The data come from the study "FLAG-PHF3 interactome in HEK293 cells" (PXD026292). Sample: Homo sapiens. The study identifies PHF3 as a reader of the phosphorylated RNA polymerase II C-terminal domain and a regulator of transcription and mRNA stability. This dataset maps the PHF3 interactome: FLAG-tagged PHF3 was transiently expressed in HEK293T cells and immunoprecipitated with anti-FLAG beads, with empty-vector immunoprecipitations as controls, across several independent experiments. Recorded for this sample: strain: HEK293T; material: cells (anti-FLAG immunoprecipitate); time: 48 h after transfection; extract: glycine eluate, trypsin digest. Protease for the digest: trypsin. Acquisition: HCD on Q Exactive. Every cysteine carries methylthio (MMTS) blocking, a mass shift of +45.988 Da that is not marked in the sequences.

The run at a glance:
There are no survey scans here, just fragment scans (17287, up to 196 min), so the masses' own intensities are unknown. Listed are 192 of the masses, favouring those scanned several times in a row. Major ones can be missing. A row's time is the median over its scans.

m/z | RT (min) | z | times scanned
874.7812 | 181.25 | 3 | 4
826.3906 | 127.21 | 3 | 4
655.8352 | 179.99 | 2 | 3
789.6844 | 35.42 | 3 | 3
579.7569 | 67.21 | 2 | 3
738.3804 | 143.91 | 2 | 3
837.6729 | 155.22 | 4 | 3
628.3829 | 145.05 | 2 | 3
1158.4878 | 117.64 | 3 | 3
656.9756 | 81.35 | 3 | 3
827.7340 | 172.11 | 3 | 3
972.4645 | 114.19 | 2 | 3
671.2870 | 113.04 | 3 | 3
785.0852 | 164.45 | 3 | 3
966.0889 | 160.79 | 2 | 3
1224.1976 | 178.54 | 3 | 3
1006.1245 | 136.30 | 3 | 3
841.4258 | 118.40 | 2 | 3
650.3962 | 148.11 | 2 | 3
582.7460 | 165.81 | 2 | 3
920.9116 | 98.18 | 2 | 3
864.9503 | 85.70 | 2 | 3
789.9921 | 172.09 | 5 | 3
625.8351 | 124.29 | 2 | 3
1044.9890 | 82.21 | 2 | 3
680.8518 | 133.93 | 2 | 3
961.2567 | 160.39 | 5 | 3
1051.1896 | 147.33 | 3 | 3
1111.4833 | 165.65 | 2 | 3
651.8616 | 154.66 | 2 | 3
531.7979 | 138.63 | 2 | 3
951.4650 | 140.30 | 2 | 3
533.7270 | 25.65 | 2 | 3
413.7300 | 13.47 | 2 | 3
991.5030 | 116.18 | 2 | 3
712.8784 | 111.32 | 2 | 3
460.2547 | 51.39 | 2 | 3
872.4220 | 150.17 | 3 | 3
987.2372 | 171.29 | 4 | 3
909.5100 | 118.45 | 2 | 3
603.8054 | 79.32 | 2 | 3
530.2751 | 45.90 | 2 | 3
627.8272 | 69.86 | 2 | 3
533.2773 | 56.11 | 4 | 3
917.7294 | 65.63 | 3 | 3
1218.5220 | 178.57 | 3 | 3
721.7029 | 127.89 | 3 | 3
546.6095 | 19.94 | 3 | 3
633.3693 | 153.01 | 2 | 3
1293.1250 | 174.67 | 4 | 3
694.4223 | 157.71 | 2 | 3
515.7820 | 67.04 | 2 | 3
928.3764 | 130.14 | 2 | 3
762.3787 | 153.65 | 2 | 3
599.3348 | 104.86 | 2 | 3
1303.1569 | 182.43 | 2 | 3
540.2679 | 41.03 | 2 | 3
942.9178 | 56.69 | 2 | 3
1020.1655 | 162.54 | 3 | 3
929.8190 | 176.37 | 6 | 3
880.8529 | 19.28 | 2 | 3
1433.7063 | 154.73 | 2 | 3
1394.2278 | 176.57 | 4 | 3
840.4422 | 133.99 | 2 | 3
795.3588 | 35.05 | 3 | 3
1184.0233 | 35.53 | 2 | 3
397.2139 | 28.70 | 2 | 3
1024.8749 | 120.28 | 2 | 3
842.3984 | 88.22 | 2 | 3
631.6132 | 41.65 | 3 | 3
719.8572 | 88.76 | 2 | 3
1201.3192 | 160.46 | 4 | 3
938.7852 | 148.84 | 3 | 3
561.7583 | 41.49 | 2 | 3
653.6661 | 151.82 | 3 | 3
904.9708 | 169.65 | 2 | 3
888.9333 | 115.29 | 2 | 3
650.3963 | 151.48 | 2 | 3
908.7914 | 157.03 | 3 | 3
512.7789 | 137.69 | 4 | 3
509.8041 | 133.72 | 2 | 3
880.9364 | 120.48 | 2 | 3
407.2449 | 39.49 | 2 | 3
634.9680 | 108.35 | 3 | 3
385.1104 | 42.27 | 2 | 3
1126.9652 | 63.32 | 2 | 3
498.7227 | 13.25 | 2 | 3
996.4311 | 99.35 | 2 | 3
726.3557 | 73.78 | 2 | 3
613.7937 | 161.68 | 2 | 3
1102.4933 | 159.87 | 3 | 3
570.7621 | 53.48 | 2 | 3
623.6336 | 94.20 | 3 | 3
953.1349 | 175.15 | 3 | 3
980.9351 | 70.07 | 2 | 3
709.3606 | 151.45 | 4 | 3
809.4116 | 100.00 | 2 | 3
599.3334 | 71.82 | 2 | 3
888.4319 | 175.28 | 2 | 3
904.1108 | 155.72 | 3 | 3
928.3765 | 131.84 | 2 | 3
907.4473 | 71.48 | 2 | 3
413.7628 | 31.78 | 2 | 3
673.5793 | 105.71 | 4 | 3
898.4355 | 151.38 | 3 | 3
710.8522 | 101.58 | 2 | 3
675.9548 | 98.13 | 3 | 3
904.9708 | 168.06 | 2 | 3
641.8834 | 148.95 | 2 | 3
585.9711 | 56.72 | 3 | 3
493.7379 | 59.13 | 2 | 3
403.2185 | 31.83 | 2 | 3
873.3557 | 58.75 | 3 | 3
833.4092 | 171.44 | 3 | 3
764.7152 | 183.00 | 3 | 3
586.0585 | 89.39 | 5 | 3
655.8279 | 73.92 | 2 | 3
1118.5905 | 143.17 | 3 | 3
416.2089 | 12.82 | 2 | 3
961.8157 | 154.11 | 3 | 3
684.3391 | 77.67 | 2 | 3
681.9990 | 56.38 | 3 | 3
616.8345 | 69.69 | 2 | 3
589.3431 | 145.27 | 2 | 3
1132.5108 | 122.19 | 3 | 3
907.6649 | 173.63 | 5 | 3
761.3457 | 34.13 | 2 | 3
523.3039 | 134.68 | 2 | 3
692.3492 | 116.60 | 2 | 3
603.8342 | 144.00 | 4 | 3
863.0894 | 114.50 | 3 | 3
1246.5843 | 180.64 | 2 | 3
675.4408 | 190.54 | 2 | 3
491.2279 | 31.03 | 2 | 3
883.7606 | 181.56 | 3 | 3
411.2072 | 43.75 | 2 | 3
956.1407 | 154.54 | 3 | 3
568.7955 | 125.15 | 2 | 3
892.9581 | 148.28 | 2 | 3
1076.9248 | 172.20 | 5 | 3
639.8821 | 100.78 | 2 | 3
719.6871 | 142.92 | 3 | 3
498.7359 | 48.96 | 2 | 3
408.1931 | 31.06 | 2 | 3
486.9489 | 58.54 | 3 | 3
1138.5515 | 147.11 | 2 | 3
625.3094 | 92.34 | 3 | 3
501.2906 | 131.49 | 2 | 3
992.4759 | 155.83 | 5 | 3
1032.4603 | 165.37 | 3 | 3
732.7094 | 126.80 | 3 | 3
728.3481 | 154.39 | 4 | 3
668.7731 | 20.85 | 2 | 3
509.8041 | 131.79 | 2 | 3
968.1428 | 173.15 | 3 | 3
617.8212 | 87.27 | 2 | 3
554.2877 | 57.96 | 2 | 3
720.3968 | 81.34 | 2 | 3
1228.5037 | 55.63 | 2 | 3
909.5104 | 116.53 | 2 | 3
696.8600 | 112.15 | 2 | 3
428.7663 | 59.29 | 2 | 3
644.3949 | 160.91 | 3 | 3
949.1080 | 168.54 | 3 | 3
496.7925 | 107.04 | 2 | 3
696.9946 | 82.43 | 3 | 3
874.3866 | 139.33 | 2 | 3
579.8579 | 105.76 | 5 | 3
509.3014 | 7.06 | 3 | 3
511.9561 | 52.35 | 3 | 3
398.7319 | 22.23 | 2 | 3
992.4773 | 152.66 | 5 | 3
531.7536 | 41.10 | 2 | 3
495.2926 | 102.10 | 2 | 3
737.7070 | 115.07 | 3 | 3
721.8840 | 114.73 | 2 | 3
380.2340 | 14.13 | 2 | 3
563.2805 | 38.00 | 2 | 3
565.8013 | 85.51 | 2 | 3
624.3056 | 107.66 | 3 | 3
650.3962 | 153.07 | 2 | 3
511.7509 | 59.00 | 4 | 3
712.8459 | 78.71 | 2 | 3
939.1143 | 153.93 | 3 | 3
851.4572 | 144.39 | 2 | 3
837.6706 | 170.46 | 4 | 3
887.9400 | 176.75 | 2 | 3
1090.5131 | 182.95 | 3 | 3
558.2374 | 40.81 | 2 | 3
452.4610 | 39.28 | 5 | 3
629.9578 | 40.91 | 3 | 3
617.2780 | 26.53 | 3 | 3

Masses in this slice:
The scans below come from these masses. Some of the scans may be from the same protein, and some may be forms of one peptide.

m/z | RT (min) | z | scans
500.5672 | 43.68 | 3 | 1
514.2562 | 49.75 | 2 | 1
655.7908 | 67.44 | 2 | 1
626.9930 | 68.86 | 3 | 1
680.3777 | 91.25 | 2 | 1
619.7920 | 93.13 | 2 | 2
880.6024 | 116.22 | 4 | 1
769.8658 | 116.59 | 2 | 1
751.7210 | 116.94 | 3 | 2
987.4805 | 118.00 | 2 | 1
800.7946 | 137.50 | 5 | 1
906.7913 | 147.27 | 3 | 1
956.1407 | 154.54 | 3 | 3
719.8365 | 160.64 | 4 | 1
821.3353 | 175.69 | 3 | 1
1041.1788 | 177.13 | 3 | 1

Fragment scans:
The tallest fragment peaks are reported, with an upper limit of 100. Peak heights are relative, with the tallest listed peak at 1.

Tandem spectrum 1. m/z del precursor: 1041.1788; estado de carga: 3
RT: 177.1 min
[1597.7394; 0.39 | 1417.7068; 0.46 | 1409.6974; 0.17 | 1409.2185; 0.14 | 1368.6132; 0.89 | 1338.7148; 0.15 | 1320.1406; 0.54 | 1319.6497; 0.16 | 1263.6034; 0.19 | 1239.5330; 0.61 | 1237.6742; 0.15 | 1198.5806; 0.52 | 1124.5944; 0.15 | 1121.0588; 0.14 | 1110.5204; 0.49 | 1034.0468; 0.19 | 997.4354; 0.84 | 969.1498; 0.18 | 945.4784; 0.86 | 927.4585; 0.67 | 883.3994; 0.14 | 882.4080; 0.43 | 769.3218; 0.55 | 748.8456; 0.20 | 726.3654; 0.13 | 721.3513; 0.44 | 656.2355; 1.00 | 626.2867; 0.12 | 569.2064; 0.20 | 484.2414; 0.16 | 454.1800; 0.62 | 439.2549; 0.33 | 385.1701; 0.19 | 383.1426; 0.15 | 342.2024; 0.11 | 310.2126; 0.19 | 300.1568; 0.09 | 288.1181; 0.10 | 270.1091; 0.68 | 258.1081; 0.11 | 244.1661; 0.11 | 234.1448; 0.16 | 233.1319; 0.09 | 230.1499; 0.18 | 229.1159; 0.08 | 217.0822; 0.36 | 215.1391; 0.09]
Assignment: DTAPVLEGLKEEEITKEEIDILSDACSK (high, 99%)
Assigned peaks: 234.1448 y2, 383.1426 y3, 454.1800 y4, 569.2064 y5, 656.2355 y6, 769.3218 y7, 882.4080 y8, 997.4354 y9, 1110.5204 y10, 1368.6132 y12, 748.8456 y13++, 1597.7394 y14, 1198.5806 y21++, 1319.6497 y23++, 1417.7068 y25++, 945.4784 y25+++, 969.1498 y26+++, 217.0822 b2, 288.1181 b3, 385.1701 b4, 484.2414 b5, 726.3654 b7, 270.1091 b3-H2O, 215.1391 int IT, 230.1499 int TK, 300.1568 int LEG, 310.2126 int PVL, 342.2024 int VLE, 439.2549 int PVLE

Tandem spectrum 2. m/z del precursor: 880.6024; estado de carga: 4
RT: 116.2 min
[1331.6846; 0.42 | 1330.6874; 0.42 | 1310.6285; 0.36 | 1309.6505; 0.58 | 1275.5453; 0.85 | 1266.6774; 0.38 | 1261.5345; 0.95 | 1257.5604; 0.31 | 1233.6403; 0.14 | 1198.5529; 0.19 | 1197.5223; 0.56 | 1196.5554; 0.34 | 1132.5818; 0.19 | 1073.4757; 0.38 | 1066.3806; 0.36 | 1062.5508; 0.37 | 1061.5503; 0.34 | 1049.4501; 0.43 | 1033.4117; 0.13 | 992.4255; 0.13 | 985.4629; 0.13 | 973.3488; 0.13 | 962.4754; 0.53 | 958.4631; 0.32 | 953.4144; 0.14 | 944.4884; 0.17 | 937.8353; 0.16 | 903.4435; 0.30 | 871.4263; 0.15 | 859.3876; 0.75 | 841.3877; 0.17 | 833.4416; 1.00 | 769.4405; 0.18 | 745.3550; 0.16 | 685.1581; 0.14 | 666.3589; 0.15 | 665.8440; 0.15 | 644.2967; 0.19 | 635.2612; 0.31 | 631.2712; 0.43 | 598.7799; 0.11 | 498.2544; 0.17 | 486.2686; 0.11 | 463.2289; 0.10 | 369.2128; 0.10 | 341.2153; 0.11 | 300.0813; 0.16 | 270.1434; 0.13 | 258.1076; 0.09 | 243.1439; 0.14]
Assignment: IEHTYTGGVDSDLGEAM(ox)SDCDPDGPLM(ox)CHTTK (fairly high, 90%)
Assigned peaks: 486.2686 y4, 635.2612 y5, 992.4255 y8, 1049.4501 y9, 1261.5345 y11, 631.2712 y11++, 937.8353 y16++, 973.3488 y17++, 1066.3806 y19++, 644.2967 b5, 745.3550 b6, 859.3876 b8, 958.4631 b9, 1073.4757 b10, 1275.5453 b12, 985.4629 y9-CH4SO, 463.2289 b4-H2O, 841.3877 b8-H2O, 1257.5604 b12-H2O, 258.1076 int GEA

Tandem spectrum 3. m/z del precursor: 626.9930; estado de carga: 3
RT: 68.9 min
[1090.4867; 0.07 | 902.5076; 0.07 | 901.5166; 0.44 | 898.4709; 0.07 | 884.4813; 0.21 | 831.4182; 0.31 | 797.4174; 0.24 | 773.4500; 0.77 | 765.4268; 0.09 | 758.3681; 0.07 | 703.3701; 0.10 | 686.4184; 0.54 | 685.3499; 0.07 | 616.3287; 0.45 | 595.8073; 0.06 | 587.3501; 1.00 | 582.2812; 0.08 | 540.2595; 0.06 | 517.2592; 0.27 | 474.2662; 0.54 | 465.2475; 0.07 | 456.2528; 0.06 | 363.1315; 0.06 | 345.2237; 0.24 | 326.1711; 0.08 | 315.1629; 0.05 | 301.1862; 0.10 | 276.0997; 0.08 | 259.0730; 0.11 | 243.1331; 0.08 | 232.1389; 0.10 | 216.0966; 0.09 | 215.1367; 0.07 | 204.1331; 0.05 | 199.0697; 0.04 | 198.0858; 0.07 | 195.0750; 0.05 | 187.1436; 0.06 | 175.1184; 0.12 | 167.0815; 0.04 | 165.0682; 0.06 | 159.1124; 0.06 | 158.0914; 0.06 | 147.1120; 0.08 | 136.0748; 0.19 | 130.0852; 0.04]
Assignment: KTESAVSQM(ox)QSVIELGR (high, 99%)
Assigned peaks: 175.1184 y1, 232.1389 y2, 345.2237 y3, 474.2662 y4, 587.3501 y5, 686.4184 y6, 773.4500 y7, 901.5166 y8, 517.2592 b5, 616.3287 b6, 831.4182 b8, 158.0914 y1-NH3, 456.2528 y4-H2O, 884.4813 y8-NH3, 685.3499 b7-H2O, 198.0858 int SQ-H2O, 215.1367 int IE-CO, 216.0966 int SQ, 243.1331 int IE, 276.0997 int QM(ox), 315.1629 int VSQ, 363.1315 int SQM(ox)

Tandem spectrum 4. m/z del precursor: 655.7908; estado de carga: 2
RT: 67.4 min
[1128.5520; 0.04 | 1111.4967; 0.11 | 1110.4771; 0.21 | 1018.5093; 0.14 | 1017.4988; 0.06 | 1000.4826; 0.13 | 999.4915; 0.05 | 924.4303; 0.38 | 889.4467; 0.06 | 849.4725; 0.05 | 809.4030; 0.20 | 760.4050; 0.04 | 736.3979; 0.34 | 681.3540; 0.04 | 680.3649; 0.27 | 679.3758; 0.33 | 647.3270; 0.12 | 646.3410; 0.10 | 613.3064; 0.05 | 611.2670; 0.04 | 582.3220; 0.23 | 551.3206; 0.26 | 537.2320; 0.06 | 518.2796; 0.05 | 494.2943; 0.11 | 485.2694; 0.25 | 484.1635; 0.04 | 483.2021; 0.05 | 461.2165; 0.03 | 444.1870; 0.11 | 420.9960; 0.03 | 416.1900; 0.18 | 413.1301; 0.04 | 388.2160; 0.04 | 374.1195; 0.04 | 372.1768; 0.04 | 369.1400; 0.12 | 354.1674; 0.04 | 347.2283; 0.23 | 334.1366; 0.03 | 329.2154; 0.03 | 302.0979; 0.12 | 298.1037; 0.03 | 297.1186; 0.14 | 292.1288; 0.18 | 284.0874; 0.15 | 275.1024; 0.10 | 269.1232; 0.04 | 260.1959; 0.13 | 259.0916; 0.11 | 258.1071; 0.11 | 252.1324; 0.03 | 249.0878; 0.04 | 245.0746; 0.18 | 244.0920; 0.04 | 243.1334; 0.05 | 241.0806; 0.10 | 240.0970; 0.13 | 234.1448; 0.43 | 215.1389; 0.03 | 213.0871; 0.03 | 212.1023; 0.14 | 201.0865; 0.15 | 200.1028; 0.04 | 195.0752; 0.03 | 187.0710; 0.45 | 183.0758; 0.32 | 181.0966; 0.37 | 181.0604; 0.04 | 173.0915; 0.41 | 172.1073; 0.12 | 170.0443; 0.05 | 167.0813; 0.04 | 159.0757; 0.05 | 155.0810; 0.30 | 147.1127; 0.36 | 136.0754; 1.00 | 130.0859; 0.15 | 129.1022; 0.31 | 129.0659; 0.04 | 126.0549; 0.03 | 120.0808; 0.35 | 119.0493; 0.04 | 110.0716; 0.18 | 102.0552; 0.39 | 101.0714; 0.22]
Assignment: EAGEDEEGFLSK (high, 99%)
Assigned peaks: 147.1127 y1, 234.1448 y2, 347.2283 y3, 494.2943 y4, 551.3206 y5, 680.3649 y6, 809.4030 y7, 924.4303 y8, 201.0865 b2, 258.1071 b3, 129.1022 y1-H2O, 130.0859 y1-NH3, 329.2154 y3-H2O, 183.0758 b2-H2O, 240.0970 b3-H2O, 369.1400 b4-H2O, 484.1635 b5-H2O, 102.0552 a1, 173.0915 a2, 284.0874 int GED-H2O, 302.0979 int GED, 334.1366 int EGF, 374.1195 int EDE, 120.0808 immonium F
Another precursor seems to contribute: QAGGFLGPPPPSGK/2 at m/z 655.35, with 200.1028 b2, 388.2160 y4, 461.2165 b5, 485.2694 y5, 582.3220 y6, 679.3758 y7, 736.3979 y8

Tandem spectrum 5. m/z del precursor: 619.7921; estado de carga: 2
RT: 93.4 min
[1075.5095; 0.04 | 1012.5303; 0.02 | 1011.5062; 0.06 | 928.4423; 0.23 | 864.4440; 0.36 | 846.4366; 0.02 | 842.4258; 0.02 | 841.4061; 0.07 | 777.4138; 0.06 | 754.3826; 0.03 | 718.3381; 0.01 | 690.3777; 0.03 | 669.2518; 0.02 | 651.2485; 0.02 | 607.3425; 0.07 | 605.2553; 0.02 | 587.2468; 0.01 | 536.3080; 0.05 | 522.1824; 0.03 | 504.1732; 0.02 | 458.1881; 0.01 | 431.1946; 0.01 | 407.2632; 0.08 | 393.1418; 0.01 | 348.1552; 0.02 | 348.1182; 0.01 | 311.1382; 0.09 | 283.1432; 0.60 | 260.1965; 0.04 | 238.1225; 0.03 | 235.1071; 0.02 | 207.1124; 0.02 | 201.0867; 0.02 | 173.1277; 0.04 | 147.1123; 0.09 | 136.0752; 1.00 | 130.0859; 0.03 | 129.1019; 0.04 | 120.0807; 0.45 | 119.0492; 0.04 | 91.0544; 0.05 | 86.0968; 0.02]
Assignment: YFSSM(ox)AEFLK (high, 99%)
Assigned peaks: 147.1123 y1, 260.1965 y2, 407.2632 y3, 536.3080 y4, 607.3425 y5, 754.3826 y6, 841.4061 y7, 928.4423 y8, 1075.5095 y9, 311.1382 b2, 129.1019 y1-H2O, 130.0859 y1-NH3, 690.3777 y6-CH4SO, 777.4138 y7-CH4SO, 864.4440 y8-CH4SO, 1011.5062 y9-CH4SO, 283.1432 a2, 201.0867 int AE, 207.1124 int FS-CO, 235.1071 int FS, 348.1552 int AEF, 393.1418 int SSM(ox)A, 86.0968 immonium L/I, 120.0807 immonium F, 136.0752 immonium Y

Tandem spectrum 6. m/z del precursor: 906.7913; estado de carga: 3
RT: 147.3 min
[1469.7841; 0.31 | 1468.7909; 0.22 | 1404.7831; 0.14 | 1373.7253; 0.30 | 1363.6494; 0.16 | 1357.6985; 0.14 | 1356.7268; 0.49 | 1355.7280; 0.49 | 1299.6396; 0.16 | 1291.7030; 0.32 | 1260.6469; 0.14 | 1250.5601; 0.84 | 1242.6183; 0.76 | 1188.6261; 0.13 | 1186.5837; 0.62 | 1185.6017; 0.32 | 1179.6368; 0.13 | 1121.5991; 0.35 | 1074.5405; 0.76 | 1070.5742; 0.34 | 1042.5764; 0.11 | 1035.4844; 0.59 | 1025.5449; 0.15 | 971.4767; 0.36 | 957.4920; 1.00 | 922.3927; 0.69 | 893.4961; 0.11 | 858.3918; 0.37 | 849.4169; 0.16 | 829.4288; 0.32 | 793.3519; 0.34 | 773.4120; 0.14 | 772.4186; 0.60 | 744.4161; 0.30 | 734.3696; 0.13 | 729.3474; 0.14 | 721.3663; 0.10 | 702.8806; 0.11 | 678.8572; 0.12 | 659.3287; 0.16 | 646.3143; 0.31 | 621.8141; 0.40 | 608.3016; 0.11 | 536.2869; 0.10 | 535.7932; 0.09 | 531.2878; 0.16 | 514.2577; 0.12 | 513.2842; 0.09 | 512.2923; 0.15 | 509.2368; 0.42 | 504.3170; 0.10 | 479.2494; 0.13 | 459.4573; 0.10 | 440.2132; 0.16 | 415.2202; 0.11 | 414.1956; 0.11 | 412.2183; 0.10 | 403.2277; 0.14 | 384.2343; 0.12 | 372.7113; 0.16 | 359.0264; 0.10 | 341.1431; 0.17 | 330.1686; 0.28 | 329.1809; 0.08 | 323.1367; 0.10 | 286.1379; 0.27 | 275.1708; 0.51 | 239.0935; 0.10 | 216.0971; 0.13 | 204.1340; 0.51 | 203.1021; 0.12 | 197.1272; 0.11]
Assignment: RVQQM(ox)IGQIDGLISQLEM(ox)DQQAGK (high, 99%)
Assigned peaks: 204.1340 y2, 275.1708 y3, 403.2277 y4, 531.2878 y5, 646.3143 y6, 793.3519 y7, 922.3927 y8, 1035.4844 y9, 1250.5601 y11, 1363.6494 y12, 384.2343 b3, 512.2923 b4, 659.3287 b5, 330.1686 b5++, 772.4186 b6, 829.4288 b7, 415.2202 b7++, 957.4920 b8, 479.2494 b8++, 1070.5742 b9, 535.7932 b9++, 1185.6017 b10, 1242.6183 b11, 621.8141 b11++, 1468.7909 b13, 514.2577 y5-NH3, 729.3474 y7-CH4SO, 858.3918 y8-CH4SO, 971.4767 y9-CH4SO, 509.2368 y9-H2O++, 893.4961 b8-CH4SO, 1121.5991 b10-CH4SO, 1291.7030 b12-CH4SO, 744.4161 a6, 1042.5764 a9, 216.0971 int SQ, 286.1379 int IDG, 329.1809 int ISQ, 414.1956 int GQID, 1469.7841 b13 M+1

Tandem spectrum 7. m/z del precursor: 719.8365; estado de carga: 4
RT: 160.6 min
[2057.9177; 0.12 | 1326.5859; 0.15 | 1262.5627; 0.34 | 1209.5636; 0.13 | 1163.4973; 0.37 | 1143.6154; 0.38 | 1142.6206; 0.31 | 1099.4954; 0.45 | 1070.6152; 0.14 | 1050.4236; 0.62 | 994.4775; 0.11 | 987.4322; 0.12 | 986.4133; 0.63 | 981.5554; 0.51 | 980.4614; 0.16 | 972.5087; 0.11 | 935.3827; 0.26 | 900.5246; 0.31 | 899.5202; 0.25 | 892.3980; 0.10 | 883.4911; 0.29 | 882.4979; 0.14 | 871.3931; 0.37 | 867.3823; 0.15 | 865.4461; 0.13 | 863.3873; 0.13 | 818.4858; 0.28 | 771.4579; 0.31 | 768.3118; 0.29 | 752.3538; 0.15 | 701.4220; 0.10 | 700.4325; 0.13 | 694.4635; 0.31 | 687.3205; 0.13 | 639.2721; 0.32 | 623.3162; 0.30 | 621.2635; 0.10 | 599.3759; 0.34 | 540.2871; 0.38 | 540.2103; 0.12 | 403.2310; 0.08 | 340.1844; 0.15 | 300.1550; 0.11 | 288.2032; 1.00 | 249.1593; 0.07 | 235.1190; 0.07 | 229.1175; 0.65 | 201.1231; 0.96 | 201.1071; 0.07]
Assignment: VEESGEHVILGTGELYLDCVM(ox)HDLR (high, 98%)
Assigned peaks: 288.2032 y2, 403.2310 y3, 540.2871 y4, 687.3205 y5, 935.3827 y7, 1050.4236 y8, 1163.4973 y9, 1326.5859 y10, 892.3980 y15++, 229.1175 b2, 768.3118 b7, 867.3823 b8, 980.4614 b9, 871.3931 y7-CH4SO, 986.4133 y8-CH4SO, 1099.4954 y9-CH4SO, 1262.5627 y10-CH4SO, 201.1231 a2, 300.1550 int GEL

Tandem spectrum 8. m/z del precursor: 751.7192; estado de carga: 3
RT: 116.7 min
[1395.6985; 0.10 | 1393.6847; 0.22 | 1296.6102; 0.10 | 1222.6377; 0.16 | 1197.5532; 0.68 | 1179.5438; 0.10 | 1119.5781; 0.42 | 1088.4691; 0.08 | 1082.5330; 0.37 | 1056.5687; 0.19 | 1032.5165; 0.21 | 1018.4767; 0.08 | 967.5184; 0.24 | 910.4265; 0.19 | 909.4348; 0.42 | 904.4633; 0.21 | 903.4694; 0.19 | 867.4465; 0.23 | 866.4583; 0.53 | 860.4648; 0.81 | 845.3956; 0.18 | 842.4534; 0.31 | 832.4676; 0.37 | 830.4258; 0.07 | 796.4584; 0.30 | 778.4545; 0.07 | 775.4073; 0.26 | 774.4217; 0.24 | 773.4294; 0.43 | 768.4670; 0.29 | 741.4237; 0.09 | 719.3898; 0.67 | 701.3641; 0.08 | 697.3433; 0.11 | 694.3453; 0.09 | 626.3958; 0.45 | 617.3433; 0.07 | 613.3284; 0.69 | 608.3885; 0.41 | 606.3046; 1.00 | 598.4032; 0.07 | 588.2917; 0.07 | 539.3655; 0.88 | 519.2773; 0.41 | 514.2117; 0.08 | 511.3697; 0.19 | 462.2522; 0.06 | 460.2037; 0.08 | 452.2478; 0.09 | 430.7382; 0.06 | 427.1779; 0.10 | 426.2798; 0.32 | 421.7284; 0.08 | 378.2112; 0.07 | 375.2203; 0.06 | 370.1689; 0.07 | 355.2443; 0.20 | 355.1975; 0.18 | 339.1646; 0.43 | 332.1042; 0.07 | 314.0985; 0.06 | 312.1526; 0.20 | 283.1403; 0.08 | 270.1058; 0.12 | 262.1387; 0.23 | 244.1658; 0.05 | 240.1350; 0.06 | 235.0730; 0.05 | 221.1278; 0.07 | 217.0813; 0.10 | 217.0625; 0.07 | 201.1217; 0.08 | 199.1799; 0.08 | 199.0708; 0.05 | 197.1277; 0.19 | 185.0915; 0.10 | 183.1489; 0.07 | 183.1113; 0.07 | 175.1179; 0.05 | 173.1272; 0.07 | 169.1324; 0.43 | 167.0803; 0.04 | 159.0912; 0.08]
Assignment: RVVALSM(ox)SPVDDTFISGSLDK (high, 99%)
Assigned peaks: 262.1387 y2, 375.2203 y3, 462.2522 y4, 519.2773 y5, 606.3046 y6, 719.3898 y7, 866.4583 y8, 967.5184 y9, 1082.5330 y10, 1197.5532 y11, 1296.6102 y12, 1393.6847 y13, 697.3433 y13++, 355.2443 b3, 426.2798 b4, 539.3655 b5, 626.3958 b6, 773.4294 b7, 860.4648 b8, 430.7382 b8++, 1056.5687 b10, 694.3453 b13++, 588.2917 y6-H2O, 1179.5438 y11-H2O, 608.3885 b6-H2O, 378.2112 b7-H2O++, 842.4534 b8-H2O, 421.7284 b8-H2O++, 1222.6377 b12-CH4SO, 511.3697 a5, 598.4032 a6, 832.4676 a8, 167.0803 int SP-H2O, 169.1324 int PV-CO, 173.1272 int LS-CO, 183.1113 int LS-H2O, 185.0915 int SP, 197.1277 int PV, 199.0708 int DT-H2O, 201.1217 int LS, 217.0625 int SM(ox)-H2O, 217.0813 int DT, 235.0730 int SM(ox), 312.1526 int PVD, 427.1779 int PVDD

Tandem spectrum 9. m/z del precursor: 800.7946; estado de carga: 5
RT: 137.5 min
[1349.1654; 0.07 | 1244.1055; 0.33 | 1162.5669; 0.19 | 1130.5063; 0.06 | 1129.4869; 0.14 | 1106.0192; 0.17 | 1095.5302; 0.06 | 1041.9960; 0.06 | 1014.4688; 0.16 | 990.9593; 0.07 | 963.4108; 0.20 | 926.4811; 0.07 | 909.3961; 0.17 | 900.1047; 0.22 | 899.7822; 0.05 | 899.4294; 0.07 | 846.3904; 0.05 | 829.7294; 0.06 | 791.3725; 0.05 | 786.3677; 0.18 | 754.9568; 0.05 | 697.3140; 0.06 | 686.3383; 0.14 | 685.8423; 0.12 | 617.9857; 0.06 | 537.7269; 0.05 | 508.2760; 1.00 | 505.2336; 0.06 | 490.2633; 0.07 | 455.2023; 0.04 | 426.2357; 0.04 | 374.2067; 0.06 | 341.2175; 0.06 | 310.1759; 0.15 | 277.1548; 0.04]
Assignment: no reliable match

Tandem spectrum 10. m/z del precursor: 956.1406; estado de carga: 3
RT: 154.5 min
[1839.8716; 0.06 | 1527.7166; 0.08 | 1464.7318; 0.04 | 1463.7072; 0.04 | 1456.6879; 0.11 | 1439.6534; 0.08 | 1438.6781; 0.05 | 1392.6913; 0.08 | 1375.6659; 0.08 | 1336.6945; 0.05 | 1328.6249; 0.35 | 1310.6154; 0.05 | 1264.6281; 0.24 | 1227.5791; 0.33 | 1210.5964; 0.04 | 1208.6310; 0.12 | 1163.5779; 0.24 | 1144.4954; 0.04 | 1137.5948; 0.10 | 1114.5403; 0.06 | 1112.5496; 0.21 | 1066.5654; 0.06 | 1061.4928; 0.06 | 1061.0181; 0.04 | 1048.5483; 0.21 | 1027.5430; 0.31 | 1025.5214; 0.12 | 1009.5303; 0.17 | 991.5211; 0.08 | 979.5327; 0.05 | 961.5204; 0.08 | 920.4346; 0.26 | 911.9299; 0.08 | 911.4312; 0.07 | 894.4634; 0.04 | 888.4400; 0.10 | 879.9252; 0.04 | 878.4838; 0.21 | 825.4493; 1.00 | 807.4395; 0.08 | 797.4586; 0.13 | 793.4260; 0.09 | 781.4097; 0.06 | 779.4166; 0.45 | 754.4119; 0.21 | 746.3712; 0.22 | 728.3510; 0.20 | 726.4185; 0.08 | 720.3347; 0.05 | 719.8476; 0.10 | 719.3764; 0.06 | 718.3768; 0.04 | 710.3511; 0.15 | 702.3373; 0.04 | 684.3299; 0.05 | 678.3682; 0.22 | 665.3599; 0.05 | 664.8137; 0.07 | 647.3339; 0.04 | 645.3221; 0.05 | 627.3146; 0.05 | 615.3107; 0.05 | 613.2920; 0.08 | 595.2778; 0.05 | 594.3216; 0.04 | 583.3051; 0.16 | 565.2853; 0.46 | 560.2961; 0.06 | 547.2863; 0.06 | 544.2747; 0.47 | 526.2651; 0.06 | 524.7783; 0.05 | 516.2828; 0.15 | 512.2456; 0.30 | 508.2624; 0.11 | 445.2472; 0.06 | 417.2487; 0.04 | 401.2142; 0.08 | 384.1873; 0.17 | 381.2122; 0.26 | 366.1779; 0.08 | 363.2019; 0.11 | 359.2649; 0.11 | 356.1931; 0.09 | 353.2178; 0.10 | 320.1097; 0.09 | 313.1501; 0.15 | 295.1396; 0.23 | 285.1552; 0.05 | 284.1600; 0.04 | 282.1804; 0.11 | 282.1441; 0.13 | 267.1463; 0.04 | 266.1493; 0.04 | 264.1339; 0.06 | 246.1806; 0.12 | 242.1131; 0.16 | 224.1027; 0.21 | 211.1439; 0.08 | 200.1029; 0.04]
Assignment: TTPPSVYPLAPGSAAQTN(deam)SM(ox)VTLGCLVK (high, 99%)
Assigned peaks: 246.1806 y2, 359.2649 y3, 508.2624 y4, 565.2853 y5, 678.3682 y6, 779.4166 y7, 878.4838 y8, 1025.5214 y9, 1112.5496 y10, 1227.5791 y11, 1328.6249 y12, 664.8137 y12++, 1456.6879 y13, 1527.7166 y14, 1839.8716 y18, 920.4346 y18++, 1061.0181 y21++, 583.3051 b6, 746.3712 b7, 1027.5430 b10, 961.5204 y9-CH4SO, 1048.5483 y10-CH4SO, 1163.5779 y11-CH4SO, 1264.6281 y12-CH4SO, 1310.6154 y12-H2O, 1392.6913 y13-CH4SO, 1438.6781 y13-H2O, 1439.6534 y13-NH3, 719.8476 y13-H2O++, 720.3347 y13-NH3++, 888.4400 y18-CH4SO++, 911.4312 y18-H2O++, 911.9299 y18-NH3++, 282.1441 b3-H2O, 1009.5303 b10-H2O, 718.3768 a7, 200.1029 int AQ, 211.1439 int PL, 224.1027 int PGS-H2O, 242.1131 int PGS, 266.1493 int PSV-H2O, 282.1804 int PLA, 284.1600 int PSV, 313.1501 int APGS, 320.1097 int LGC, 381.2122 int PPSV, 384.1873 int PGSAA, 445.2472 int YPLA, 512.2456 int PGSAAQ, 544.2747 int PPSVY

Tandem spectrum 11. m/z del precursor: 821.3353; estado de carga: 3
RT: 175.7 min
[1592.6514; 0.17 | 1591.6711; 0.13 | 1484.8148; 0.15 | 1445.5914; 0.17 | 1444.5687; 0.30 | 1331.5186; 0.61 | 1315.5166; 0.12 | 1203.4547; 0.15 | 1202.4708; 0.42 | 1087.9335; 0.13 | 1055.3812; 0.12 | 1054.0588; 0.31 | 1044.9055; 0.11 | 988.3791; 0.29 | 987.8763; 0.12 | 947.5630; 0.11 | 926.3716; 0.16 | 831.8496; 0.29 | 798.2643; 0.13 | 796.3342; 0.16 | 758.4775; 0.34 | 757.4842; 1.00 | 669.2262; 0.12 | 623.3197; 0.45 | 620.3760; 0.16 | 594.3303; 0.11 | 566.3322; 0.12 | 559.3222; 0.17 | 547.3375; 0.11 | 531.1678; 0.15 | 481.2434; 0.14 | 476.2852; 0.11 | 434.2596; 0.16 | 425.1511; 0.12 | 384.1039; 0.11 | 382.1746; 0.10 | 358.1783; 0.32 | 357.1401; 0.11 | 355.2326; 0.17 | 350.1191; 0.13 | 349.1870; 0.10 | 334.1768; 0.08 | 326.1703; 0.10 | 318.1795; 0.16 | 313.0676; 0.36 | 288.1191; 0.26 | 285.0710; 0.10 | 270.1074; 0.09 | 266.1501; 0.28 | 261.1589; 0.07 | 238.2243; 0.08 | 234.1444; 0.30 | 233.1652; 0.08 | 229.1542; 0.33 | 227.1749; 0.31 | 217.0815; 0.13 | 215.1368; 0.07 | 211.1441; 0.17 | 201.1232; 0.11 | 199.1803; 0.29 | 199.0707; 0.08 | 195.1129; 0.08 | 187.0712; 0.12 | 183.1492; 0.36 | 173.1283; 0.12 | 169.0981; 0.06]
Assignment: TGESLCYAFIEFEKEEDCEK (high, 99%)
Assigned peaks: 425.1511 y3, 669.2262 y5, 798.2643 y6, 926.3716 y7, 1055.3812 y8, 1202.4708 y9, 1331.5186 y10, 1444.5687 y11, 1591.6711 y12, 796.3342 y12++, 831.8496 y13++, 987.8763 y15++, 1087.9335 y17++, 288.1191 b3, 270.1074 b3-H2O, 357.1401 b4-H2O, 350.1191 int SLC, 382.1746 int YAF, 384.1039 int CYA

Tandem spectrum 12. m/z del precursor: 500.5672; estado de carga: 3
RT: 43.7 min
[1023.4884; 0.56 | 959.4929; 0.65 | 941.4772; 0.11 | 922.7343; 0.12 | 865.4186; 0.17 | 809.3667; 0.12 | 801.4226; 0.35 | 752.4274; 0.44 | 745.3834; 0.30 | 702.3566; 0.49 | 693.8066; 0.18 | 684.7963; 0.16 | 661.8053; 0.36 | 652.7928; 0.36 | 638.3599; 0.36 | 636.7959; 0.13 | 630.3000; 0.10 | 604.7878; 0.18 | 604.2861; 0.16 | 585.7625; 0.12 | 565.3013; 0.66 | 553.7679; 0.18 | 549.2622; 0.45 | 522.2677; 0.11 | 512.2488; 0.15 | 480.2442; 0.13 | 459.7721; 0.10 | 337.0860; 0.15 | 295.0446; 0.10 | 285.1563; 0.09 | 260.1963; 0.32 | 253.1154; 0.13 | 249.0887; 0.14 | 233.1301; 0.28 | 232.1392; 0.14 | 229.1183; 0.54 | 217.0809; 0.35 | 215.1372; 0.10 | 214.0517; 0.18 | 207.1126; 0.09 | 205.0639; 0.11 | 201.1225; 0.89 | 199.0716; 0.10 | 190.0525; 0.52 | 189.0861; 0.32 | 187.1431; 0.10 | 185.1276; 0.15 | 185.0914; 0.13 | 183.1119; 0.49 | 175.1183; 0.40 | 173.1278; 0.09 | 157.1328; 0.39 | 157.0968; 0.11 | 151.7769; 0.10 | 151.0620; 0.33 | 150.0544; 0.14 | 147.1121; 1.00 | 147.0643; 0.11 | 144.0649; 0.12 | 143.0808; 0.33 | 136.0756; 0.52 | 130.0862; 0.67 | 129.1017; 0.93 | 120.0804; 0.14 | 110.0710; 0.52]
Assignment: IDTM(ox)GTYHGM(ox)TLK (high, 99%)
Assigned peaks: 147.1121 y1, 260.1963 y2, 565.3013 y5, 702.3566 y6, 865.4186 y7, 1023.4884 y9, 512.2488 y9++, 585.7625 y10++, 693.8066 y12++, 229.1183 b2, 129.1017 y1-H2O, 130.0862 y1-NH3, 638.3599 y6-CH4SO, 801.4226 y7-CH4SO, 959.4929 y9-CH4SO, 553.7679 y10-CH4SO++, 661.8053 y12-CH4SO++, 684.7963 y12-H2O++, 201.1225 a2, 110.0710 immonium H, 136.0756 immonium Y

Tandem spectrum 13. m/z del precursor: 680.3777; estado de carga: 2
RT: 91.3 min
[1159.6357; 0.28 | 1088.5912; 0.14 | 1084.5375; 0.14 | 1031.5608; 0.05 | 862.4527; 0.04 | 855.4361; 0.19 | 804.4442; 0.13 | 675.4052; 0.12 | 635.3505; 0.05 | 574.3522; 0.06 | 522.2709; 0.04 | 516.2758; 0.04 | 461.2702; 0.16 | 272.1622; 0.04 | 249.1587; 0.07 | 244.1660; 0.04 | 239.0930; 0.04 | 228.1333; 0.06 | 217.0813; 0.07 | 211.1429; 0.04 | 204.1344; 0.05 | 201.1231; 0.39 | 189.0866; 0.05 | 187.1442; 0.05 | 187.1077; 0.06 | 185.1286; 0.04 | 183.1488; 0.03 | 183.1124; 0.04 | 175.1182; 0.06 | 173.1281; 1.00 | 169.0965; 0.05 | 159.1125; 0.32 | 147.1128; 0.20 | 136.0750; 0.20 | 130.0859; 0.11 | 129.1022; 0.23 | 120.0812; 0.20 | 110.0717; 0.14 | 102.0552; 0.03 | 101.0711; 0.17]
Assignment: TVAGGGLETISNLK (high, 99%)
Assigned peaks: 147.1128 y1, 461.2702 y4, 574.3522 y5, 675.4052 y6, 804.4442 y7, 1031.5608 y10, 1088.5912 y11, 1159.6357 y12, 201.1231 b2, 272.1622 b3, 129.1022 y1-H2O, 130.0859 y1-NH3, 183.1124 b2-H2O, 173.1281 a2, 244.1660 a3, 228.1333 int NL, 102.0552 immonium E

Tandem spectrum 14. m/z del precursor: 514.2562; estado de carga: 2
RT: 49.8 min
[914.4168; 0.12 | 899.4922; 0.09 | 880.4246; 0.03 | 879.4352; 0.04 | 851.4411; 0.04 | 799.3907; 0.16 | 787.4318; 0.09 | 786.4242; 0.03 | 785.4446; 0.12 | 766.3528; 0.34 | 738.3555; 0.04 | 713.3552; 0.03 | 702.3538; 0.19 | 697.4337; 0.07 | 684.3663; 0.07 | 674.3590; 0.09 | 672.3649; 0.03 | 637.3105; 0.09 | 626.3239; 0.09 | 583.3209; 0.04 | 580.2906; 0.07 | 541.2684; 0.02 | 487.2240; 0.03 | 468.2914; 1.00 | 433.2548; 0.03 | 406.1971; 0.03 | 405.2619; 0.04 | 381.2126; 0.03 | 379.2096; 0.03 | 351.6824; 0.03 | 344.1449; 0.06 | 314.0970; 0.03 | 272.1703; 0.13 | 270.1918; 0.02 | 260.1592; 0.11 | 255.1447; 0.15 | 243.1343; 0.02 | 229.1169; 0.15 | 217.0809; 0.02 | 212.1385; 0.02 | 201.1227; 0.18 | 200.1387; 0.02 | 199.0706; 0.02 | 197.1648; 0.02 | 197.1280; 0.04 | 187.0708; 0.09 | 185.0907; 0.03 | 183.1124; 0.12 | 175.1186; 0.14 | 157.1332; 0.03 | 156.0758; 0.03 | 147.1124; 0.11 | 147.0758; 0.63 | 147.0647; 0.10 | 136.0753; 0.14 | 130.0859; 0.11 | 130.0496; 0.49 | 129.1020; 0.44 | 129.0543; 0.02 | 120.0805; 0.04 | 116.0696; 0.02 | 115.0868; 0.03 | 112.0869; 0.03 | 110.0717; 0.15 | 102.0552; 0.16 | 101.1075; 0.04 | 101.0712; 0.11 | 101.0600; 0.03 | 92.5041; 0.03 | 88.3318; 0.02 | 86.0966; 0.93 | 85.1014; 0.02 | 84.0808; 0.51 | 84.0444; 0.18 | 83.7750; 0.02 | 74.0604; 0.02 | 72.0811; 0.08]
Assignment: LDDTDPVPR (high, 99%)
Assigned peaks: 175.1186 y1, 272.1703 y2, 468.2914 y4, 583.3209 y5, 684.3663 y6, 799.3907 y7, 914.4168 y8, 229.1169 b2, 344.1449 b3, 255.1447 y2-NH3, 201.1227 a2, 72.0811 immonium V, 74.0604 immonium T, 86.0966 immonium L/I, 112.0869 immonium R-NH3
Another precursor seems to contribute: RLYM(ox)GEIQ/2 at m/z 513.26, with 147.0758 y1, 260.1592 y2, 270.1918 b2, 433.2548 b3, 580.2906 b4, 637.3105 b5, 766.3528 b6, 879.4352 b7

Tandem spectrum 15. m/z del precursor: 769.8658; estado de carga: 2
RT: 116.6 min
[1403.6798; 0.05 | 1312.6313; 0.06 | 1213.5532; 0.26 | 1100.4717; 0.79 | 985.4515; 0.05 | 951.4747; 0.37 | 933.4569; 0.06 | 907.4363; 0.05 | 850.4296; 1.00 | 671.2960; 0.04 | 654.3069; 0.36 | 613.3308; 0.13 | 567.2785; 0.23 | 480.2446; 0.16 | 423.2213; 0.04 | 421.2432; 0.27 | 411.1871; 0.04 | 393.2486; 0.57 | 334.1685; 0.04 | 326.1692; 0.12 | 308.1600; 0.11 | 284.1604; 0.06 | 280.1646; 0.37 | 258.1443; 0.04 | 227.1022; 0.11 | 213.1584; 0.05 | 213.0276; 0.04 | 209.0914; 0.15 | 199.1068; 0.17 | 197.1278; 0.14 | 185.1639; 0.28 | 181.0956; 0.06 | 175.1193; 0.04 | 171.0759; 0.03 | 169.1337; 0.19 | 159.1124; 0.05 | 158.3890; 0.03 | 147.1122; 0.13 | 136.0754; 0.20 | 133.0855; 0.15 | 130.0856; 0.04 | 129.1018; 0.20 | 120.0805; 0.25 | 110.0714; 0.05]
Assignment: EPVICTPVSSGFEK (high, 99%)
Assigned peaks: 147.1122 y1, 423.2213 y3, 480.2446 y4, 567.2785 y5, 654.3069 y6, 850.4296 y8, 951.4747 y9, 1100.4717 y10, 1213.5532 y11, 1312.6313 y12, 227.1022 b2, 326.1692 b3, 129.1018 y1-H2O, 130.0856 y1-NH3, 258.1443 y2-H2O, 933.4569 y9-H2O, 209.0914 b2-H2O, 308.1600 b3-H2O, 421.2432 b4-H2O, 199.1068 a2, 169.1337 int PV-CO, 185.1639 int VI-CO, 197.1278 int PV, 213.1584 int VI, 284.1604 int PVS, 120.0805 immonium F

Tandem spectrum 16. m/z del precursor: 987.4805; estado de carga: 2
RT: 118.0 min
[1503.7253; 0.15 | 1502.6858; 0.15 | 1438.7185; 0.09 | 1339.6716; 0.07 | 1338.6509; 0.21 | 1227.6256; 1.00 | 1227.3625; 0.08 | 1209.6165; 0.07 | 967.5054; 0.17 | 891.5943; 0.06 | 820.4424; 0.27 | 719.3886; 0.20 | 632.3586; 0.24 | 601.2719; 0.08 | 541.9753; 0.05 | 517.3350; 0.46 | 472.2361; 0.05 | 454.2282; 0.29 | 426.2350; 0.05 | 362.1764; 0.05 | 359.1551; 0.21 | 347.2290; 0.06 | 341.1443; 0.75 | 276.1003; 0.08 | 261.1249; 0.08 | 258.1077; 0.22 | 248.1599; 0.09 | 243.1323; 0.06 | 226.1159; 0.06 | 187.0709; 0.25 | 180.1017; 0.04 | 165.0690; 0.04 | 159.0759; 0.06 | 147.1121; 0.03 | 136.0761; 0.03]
Assignment: DAATIM(ox)QPYFTSN(deam)GLVTK (high, 99%)
Assigned peaks: 147.1121 y1, 248.1599 y2, 347.2290 y3, 517.3350 y5, 632.3586 y6, 719.3886 y7, 820.4424 y8, 967.5054 y9, 1227.6256 y11, 187.0709 b2, 258.1077 b3, 359.1551 b4, 472.2361 b5, 1209.6165 y11-H2O, 1338.6509 y12-NH3, 1438.7185 y13-CH4SO, 341.1443 b4-H2O, 454.2282 b5-H2O, 601.2719 b6-H2O, 159.0759 a2, 226.1159 int QP, 261.1249 int IM(ox), 276.1003 int M(ox)Q, 362.1764 int TIM(ox), 136.0761 immonium Y

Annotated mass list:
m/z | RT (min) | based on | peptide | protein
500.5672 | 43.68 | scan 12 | IDTM(ox)GTYHGM(ox)TLK | CDC73
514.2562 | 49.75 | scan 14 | LDDTDPVPR | SNAP29
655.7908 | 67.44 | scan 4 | EAGEDEEGFLSK | DNAJA3
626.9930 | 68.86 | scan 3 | KTESAVSQM(ox)QSVIELGR | IARS1
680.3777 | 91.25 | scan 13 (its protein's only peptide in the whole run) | TVAGGGLETISNLK | DYNC2H1 (rests on one peptide)
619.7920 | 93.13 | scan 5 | YFSSM(ox)AEFLK | PRPF31
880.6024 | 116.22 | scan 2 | IEHTYTGGVDSDLGEAM(ox)SDCDPDGPLM(ox)CHTTK | EFTUD2
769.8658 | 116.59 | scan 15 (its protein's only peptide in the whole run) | EPVICTPVSSGFEK | GEMIN5 (rests on one peptide)
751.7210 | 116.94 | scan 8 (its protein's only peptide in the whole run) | RVVALSM(ox)SPVDDTFISGSLDK | WDR82 (rests on one peptide)
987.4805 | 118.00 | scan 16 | DAATIM(ox)QPYFTSN(deam)GLVTK | DYNC1H1
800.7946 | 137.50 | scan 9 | not assigned | -
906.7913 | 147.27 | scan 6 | RVQQM(ox)IGQIDGLISQLEM(ox)DQQAGK | LETM1
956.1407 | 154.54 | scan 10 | TTPPSVYPLAPGSAAQTN(deam)SM(ox)VTLGCLVK | -
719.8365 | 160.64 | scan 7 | VEESGEHVILGTGELYLDCVM(ox)HDLR | EFTUD2
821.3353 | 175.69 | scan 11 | TGESLCYAFIEFEKEEDCEK | PPIL4
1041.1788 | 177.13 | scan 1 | DTAPVLEGLKEEEITKEEIDILSDACSK | LETM1

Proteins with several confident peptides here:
- Scans 1 and 6: 2 peptides of Mitochondrial proton/calcium exchanger protein (LETM1, O95202). These scans cover residues 527-554 and 611-634 of its 739 residues.
- Scans 2 and 7: 2 peptides of 116 kDa U5 small nuclear ribonucleoprotein component (EFTUD2, Q15029). These scans cover residues 449-480 and 621-645 of its 972 residues.